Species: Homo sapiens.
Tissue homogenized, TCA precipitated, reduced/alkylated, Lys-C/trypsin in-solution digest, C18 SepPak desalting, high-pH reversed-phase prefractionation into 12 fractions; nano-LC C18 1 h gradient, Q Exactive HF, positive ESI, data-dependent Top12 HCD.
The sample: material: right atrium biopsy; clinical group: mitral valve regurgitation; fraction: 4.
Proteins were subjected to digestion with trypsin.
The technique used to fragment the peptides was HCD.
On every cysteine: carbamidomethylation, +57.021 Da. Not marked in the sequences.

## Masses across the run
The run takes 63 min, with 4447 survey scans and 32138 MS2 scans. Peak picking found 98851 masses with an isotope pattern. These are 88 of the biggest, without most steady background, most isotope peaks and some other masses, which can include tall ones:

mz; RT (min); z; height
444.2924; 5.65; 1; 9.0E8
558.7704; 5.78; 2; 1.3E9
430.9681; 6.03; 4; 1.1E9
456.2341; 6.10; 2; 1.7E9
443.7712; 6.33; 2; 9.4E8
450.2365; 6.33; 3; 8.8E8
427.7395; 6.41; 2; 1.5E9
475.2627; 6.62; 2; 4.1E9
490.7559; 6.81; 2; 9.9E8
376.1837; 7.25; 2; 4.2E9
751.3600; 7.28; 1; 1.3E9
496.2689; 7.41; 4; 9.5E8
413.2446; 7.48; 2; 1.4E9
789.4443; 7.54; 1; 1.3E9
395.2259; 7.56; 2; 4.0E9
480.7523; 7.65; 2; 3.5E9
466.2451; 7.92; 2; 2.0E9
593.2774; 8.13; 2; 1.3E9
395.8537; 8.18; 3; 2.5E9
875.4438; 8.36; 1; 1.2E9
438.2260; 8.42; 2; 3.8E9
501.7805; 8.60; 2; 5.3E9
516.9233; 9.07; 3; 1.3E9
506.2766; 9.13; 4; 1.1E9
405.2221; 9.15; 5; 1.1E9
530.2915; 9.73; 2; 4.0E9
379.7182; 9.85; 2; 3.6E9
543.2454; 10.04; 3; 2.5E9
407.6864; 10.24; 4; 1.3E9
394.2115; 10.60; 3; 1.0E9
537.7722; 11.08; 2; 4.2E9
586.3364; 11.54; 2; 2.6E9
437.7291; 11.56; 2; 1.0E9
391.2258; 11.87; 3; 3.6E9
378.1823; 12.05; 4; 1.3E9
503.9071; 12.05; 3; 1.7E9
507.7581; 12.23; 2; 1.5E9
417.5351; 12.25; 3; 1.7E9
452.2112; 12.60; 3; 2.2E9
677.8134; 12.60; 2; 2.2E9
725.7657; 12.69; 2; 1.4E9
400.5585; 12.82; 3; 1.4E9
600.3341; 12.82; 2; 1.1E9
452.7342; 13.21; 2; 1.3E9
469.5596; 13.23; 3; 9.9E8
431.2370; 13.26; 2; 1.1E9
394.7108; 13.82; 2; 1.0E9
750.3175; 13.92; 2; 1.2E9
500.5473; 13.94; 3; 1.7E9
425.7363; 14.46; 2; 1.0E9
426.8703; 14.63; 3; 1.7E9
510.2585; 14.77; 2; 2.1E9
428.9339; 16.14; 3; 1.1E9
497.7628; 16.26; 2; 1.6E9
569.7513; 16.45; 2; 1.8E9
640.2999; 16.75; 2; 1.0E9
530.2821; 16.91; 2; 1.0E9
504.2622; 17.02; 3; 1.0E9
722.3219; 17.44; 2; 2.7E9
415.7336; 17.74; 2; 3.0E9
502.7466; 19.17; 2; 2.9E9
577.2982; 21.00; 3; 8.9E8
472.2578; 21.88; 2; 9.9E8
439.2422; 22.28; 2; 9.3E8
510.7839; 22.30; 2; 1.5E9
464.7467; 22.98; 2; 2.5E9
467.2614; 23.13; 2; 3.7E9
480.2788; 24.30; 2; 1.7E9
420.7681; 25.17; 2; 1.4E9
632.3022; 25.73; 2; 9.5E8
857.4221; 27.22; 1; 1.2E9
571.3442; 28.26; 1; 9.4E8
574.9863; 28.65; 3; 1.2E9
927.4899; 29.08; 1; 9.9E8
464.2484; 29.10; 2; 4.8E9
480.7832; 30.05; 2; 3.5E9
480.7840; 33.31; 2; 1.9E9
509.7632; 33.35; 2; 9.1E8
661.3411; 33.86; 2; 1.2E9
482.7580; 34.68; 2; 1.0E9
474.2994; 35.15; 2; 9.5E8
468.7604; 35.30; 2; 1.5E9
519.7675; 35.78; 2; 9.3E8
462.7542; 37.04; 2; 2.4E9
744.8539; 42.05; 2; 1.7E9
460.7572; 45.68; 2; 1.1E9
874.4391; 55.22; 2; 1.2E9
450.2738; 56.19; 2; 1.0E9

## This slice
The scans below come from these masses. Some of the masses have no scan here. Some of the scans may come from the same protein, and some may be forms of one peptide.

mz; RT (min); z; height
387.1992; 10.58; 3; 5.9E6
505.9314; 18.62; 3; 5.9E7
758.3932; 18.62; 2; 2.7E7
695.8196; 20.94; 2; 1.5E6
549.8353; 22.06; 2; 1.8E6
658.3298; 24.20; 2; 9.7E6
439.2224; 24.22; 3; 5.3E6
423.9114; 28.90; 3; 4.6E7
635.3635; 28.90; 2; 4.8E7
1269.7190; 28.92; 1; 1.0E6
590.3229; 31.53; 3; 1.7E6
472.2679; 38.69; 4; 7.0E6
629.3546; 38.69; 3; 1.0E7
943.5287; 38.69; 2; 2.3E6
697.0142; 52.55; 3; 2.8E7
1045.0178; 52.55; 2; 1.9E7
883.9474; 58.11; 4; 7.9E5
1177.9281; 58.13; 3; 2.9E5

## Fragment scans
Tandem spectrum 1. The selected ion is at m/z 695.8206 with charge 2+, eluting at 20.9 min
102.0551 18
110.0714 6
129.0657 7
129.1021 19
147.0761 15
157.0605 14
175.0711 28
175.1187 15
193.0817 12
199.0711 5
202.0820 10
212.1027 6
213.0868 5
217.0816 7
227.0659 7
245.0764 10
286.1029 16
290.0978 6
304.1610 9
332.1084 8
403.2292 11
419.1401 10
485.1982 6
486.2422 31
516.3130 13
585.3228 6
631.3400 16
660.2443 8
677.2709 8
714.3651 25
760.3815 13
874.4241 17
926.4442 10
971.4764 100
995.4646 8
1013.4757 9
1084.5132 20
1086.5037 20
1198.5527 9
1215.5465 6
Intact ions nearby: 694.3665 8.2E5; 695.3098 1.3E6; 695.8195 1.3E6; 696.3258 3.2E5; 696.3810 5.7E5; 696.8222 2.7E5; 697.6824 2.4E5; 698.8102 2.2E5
Proposed peptides:
- KLDVEEPDSANSS - 99%
Annotation:
175.0711	y2-18
714.3651	b6
1084.5132	b10
102.0551	immonium E
193.0817	y2
926.4442	b8
1013.4757	b9
1198.5527	b11
677.2709	y7
660.2443	y7-17
995.4646	b9-18
585.3228	b5
290.0978	y3-17
485.1982	internal PDSAN

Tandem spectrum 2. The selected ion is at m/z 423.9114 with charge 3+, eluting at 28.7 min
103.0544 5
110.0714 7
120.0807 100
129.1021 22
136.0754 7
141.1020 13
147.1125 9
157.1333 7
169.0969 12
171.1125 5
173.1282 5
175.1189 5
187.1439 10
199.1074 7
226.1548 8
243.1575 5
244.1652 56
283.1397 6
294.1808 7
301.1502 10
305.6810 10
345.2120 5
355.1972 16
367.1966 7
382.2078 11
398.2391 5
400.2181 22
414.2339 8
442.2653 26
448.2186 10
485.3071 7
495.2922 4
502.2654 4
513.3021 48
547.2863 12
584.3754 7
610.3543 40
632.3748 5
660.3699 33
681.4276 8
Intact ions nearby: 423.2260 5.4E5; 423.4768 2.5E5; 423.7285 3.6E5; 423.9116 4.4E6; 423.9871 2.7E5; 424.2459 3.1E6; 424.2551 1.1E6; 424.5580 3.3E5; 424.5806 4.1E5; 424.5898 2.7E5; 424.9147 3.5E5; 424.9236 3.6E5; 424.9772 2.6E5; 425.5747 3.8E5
Proposed peptides:
- DGKVIFPAPTPK - 99%
Annotation:
120.0807	immonium F
244.1652	y2
513.3021	b5
610.3543	y6
660.3699	b6
442.2653	y4
400.2181	b4
129.1021	y1-18
141.1020	internal PA-28
169.0969	internal PA
382.2078	b4-18
305.6810	y6^2
301.1502	b3
147.1125	y1
226.1548	y2-18
485.3071	a5
367.1966	internal PAPT
199.1074	internal PT
283.1397	b3-18
171.1125	internal PT-28
345.2120	y3
632.3748	a6
495.2922	b5-18

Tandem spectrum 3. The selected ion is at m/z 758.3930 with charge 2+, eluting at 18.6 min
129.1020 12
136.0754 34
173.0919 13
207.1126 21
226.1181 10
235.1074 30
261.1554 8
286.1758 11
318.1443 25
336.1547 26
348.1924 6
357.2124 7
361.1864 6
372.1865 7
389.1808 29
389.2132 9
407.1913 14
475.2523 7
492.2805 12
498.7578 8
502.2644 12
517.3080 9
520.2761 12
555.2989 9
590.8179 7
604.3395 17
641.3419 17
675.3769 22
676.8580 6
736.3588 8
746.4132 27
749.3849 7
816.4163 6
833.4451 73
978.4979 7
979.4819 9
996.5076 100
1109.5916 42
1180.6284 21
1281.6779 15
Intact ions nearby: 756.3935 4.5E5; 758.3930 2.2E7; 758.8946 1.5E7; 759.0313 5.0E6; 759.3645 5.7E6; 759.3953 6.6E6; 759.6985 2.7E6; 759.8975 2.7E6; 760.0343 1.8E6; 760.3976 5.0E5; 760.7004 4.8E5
Proposed peptides:
- YATALYSAASKQNK - 99%
Annotation:
996.5076	y9
833.4451	y8
1109.5916	y10
136.0754	immonium Y
235.1074	b2
389.1808	b4-18
746.4132	y7
336.1547	b3
318.1443	b3-18
675.3769	y6
207.1126	a2
1180.6284	y11
604.3395	y5
641.3419	y12^2
1281.6779	y12
407.1913	b4
173.0919	internal AT
129.1020	y1-18
520.2761	b5
502.2644	b5-18
492.2805	a5
286.1758	internal TAL
517.3080	y4
979.4819	y9-17
389.2132	y3
555.2989	y10^2
261.1554	y2
498.7578	y9^2
978.4979	y9-18
357.2124	internal ATAL
590.8179	y11^2
372.1865	y3-17
749.3849	parent-18^2
816.4163	y8-17
676.8580	y13^2
348.1924	internal ALY

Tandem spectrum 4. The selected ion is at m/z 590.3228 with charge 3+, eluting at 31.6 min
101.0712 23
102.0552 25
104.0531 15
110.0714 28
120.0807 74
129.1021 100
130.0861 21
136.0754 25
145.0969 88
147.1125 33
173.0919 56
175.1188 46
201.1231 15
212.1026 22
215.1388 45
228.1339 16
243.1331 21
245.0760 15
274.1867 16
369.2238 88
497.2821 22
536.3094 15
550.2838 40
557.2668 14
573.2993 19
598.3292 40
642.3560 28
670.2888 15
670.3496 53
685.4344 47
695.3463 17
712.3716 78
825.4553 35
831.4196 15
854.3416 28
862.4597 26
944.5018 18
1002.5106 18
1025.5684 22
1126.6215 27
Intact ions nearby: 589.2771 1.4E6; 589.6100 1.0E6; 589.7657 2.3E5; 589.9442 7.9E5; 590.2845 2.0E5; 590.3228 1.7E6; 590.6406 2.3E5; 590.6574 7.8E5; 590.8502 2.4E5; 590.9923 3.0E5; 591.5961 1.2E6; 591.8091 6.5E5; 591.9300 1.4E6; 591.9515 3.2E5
Proposed peptides:
- TALDNKTSLLNTQPPR - 99%
Annotation:
369.2238	y3
145.0969	a2
712.3716	y6
173.0919	b2
175.1188	y1
598.3292	y5
825.4553	y7
1126.6215	y10
101.0712	immonium Q
497.2821	y4
1025.5684	y9
944.5018	b9
695.3463	y6-17
228.1339	internal LN
831.4196	b8
201.1231	internal SL

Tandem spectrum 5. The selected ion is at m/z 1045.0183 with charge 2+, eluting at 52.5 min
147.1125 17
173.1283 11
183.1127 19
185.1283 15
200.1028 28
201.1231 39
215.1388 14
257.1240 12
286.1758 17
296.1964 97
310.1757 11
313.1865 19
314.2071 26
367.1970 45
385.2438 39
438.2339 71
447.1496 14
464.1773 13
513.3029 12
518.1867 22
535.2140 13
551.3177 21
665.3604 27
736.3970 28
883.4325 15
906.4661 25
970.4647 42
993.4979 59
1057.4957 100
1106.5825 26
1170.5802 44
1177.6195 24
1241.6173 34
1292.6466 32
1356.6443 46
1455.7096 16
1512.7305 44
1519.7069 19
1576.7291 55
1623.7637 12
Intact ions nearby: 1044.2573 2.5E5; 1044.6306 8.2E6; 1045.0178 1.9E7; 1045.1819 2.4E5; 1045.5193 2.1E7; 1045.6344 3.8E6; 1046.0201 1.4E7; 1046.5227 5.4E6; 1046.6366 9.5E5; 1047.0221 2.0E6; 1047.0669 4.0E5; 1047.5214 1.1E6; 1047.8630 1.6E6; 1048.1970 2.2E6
Proposed peptides:
- VTIAQGYDALSSM[Oxidation]ANIAGYK - 99%
Annotation:
1057.4957	y10
296.1964	b3-18
438.2339	y4
993.4979	y10-64
1576.7291	y15
1356.6443	y13
367.1970	y3
1512.7305	y15-64
1170.5802	y11
970.4647	y9
201.1231	b2
385.2438	b4
1241.6173	y12
1292.6466	y13-64
200.1028	internal AQ
736.3970	y7
665.3604	y6
314.2071	b3
1106.5825	y11-64
906.4661	y9-64
1177.6195	y12-64
551.3177	y5
183.1127	b2-18
1519.7069	y14
313.1865	internal IAQ
147.1125	y1
286.1758	internal TIA
1455.7096	y14-64
185.1283	internal IA
883.4325	y8
215.1388	internal TI
464.1773	internal QGYD
257.1240	internal AQG
513.3029	b5
173.1283	a2
310.1757	y2

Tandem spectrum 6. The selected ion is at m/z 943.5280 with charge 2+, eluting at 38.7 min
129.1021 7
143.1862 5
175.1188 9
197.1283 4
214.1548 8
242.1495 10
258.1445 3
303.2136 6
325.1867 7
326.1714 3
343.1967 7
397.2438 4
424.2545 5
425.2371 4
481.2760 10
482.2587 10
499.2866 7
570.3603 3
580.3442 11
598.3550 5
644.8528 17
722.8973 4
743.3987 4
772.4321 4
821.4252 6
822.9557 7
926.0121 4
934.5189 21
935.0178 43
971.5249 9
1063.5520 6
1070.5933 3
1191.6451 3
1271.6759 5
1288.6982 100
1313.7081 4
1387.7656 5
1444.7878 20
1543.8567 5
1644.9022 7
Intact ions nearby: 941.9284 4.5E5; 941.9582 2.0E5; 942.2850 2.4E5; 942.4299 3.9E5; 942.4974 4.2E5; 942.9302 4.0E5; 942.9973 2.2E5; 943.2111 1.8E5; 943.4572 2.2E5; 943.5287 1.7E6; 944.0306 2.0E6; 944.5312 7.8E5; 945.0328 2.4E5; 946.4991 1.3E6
Proposed peptides:
- QLTVGVPKEIFQNEKR - 99%
Annotation:
1288.6982	y10
935.0178	parent-17^2
1444.7878	y12
644.8528	y10^2
580.3442	b6-18
482.2587	b5-17
242.1495	b2
481.2760	b5-18
175.1188	y1
214.1548	a2
822.9557	y14^2
499.2866	b5
325.1867	b3-18
1644.9022	y14
343.1967	b3
303.2136	y2
1063.5520	y8
821.4252	y6
1387.7656	y11
1543.8567	y13
424.2545	b4-18
598.3550	b6
1271.6759	y10-17
772.4321	y13^2
425.2371	b4-17
197.1283	internal VP
722.8973	y12^2
326.1714	b3-17
570.3603	a6
258.1445	internal KE
1191.6451	y9

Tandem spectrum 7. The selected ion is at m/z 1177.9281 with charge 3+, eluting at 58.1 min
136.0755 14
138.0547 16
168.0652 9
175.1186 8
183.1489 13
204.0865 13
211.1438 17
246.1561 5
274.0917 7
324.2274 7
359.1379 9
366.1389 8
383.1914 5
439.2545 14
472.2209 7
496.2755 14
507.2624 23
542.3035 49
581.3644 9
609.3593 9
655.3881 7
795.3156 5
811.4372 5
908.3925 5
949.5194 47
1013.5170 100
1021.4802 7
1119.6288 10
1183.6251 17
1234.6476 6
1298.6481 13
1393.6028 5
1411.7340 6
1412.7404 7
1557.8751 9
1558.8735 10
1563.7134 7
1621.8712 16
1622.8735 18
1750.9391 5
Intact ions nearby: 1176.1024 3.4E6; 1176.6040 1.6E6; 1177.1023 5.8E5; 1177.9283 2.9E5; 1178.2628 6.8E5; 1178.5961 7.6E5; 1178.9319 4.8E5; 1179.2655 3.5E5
Proposed peptides:
- YEASTNELINEELGIAYPIIDGIPNM[Oxidation]IPQAAR - 90%
Annotation:
1013.5170	y9
542.3035	y5
949.5194	y9-64
507.2624	y9^2
1622.8735	y15 M+1
1183.6251	y11
211.1438	internal PI
1621.8712	y15
136.0755	immonium Y
496.2755	internal PIIDG
439.2545	internal PIID
183.1489	internal PI-28
1298.6481	y12
1119.6288	y11-64
1558.8735	y15-64 M+1
359.1379	internal PNM[Oxidation]
609.3593	internal PIIDGI
1557.8751	y15-64
175.1186	y1
655.3881	y6
472.2209	internal IPNM[Oxidation]
1563.7134	b14
324.2274	internal PII
1412.7404	y13 M+1
1021.4802	b9
1234.6476	y12-64
1411.7340	y13
795.3156	b7
811.4372	y15^2
383.1914	internal DGIP
908.3925	b8
1393.6028	b12
246.1561	y2

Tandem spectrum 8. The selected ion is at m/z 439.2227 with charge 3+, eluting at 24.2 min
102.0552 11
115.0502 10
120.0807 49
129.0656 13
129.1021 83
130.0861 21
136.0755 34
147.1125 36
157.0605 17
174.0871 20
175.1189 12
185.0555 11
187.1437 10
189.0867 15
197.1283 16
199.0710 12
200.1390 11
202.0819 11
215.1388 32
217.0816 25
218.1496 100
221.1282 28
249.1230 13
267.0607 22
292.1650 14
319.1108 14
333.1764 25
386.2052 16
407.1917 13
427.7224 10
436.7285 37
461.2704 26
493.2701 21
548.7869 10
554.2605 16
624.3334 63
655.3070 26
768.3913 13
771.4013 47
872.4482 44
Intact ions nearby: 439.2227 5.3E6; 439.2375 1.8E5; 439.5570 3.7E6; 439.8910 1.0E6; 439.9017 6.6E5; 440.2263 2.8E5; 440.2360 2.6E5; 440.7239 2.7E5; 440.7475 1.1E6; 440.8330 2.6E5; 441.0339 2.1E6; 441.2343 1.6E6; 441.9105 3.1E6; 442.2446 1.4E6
Proposed peptides:
- NSELTFYKDAK - 99%
Annotation:
218.1496	y2
129.1021	y1-18
624.3334	y5
120.0807	immonium F
771.4013	y6
872.4482	y7
436.7285	y7^2
147.1125	y1
136.0755	immonium Y
215.1388	internal LT
221.1282	internal TF-28
461.2704	y4
333.1764	y3
217.0816	internal SE
493.2701	y8^2
130.0861	y1-17
174.0871	a2
386.2052	y6^2
554.2605	internal FYKD
197.1283	internal LT-18
189.0867	internal SE-28
292.1650	internal YK
407.1917	internal YKD
249.1230	internal TF
199.0710	internal SE-18
102.0552	immonium E
185.0555	b2-17
202.0819	b2
200.1390	y2-18
187.1437	internal LT-28
427.7224	y7-18^2
548.7869	y9-18^2

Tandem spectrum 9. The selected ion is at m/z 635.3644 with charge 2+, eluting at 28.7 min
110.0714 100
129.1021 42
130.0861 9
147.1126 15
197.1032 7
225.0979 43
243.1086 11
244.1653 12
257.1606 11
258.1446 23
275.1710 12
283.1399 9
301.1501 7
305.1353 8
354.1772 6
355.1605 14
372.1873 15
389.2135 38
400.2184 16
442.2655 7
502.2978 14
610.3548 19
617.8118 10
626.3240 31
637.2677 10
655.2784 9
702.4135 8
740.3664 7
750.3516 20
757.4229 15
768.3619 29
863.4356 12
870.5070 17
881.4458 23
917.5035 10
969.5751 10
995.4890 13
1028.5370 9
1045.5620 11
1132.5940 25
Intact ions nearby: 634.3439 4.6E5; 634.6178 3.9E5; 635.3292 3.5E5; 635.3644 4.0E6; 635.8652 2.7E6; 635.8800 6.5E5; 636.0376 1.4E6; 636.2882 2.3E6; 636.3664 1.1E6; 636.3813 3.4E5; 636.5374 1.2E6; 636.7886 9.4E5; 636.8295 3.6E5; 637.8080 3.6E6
The same neutral mass as scan 2, in a different charge state and at about the same time. The peaks in common include scan 2's b3, b4, y1, y2, y4 and y6.
Proposed peptides:
- DGKVIFPAPTPK - 99%
Annotation:
129.1021	y1-18
610.3548	y6
870.5070	y8
400.2184	b4
147.1126	y1
757.4229	b7
244.1653	y2
969.5751	y9
130.0861	y1-17
283.1399	b3-18
301.1501	b3
442.2655	y4

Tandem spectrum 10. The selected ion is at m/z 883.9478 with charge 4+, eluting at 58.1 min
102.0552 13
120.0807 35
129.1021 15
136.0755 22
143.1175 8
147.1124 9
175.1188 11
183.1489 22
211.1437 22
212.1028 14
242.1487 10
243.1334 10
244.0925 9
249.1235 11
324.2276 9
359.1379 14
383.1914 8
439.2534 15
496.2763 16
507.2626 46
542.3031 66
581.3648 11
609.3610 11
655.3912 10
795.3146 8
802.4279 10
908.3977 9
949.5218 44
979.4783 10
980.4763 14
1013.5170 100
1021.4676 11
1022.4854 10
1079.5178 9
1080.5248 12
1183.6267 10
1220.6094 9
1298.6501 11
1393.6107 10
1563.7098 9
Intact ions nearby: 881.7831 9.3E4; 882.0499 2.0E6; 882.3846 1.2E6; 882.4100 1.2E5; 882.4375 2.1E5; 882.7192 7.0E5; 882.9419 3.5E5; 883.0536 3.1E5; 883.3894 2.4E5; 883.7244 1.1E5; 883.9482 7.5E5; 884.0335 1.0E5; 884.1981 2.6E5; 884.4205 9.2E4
Proposed peptides:
- YEASTNELINEELGIAYPIIDGIPNM[Oxidation]IPQAAR selected as M+1 - 90%
Annotation:
1013.5170	y9
542.3031	y5
507.2626	y9^2
949.5218	y9-64
183.1489	internal PI-28
136.0755	immonium Y
211.1437	internal PI
496.2763	internal PIIDG
439.2534	internal PIID
212.1028	internal PN
359.1379	internal PNM[Oxidation]
102.0552	immonium E
609.3610	internal PIIDGI
1298.6501	y12
175.1188	y1
1183.6267	y11
243.1334	internal EL
655.3912	y6
1393.6107	b12
242.1487	internal GIA
802.4279	y7
244.0925	internal NE
908.3977	b8
324.2276	internal PII
1563.7098	b14
383.1914	internal DGIP
795.3146	b7

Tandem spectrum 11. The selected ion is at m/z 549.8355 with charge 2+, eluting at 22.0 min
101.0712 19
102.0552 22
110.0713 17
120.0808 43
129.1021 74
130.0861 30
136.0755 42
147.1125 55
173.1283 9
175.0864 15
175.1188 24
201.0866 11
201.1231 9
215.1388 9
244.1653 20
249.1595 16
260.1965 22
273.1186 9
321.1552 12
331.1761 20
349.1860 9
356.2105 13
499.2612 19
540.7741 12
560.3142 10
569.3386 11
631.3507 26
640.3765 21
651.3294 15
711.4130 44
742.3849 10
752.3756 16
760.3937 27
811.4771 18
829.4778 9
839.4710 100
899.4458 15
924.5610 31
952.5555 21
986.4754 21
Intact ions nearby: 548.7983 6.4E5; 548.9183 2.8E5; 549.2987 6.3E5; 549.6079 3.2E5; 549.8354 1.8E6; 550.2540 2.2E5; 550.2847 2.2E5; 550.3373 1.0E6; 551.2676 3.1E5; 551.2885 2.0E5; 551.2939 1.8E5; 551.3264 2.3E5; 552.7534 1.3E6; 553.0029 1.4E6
Proposed peptides:
- LRGLEAAQIK - 95%
Annotation:
839.4710	b8
129.1021	y1-18
147.1125	y1
711.4130	b7
924.5610	a9
130.0861	y1-17
102.0552	immonium E
260.1965	y2
952.5555	b9
640.3765	b6
101.0712	immonium Q
811.4771	a8
356.2105	b7^2
569.3386	b5
829.4778	y8

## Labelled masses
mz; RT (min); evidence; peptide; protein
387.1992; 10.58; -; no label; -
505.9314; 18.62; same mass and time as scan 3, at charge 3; YATALYSAASKQNK; ATP5PO
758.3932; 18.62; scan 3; YATALYSAASKQNK; ATP5PO
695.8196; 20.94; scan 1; KLDVEEPDSANSS; NUMA1
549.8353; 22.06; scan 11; LRGLEAAQIK; NUMA1
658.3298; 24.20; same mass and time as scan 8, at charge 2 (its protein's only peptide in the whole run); NSELTFYKDAK; SPTB (rests on one peptide)
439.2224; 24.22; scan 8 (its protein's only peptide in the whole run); NSELTFYKDAK; SPTB (rests on one peptide)
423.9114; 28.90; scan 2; DGKVIFPAPTPK; NNT
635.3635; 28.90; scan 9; DGKVIFPAPTPK; NNT
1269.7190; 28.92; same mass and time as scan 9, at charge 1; DGKVIFPAPTPK; NNT
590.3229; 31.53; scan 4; TALDNKTSLLNTQPPR; CLASP1
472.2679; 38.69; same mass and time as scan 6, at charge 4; QLTVGVPKEIFQNEKR; NNT
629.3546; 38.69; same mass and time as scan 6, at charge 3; QLTVGVPKEIFQNEKR; NNT
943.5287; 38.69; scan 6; QLTVGVPKEIFQNEKR; NNT
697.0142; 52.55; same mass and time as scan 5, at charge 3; VTIAQGYDALSSM[Oxidation]ANIAGYK; NNT
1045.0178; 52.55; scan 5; VTIAQGYDALSSM[Oxidation]ANIAGYK; NNT
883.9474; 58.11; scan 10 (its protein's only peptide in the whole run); YEASTNELINEELGIAYPIIDGIPNM[Oxidation]IPQAAR selected as M+1; PYURF (rests on one peptide)
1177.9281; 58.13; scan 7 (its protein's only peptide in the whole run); YEASTNELINEELGIAYPIIDGIPNM[Oxidation]IPQAAR; PYURF (rests on one peptide)

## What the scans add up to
- Scans 1 and 11: 2 peptides of Nuclear mitotic apparatus protein 1 (NUMA1, Q14980). These scans cover residues 1069-1078 and 1822-1834 of its 2115 residues.
- Scans 2, 5, 6 and 9: 3 peptides of NAD(P) transhydrogenase, mitochondrial (NNT, Q13423). These scans cover residues 56-71, 183-202 and 431-442 of its 1086 residues.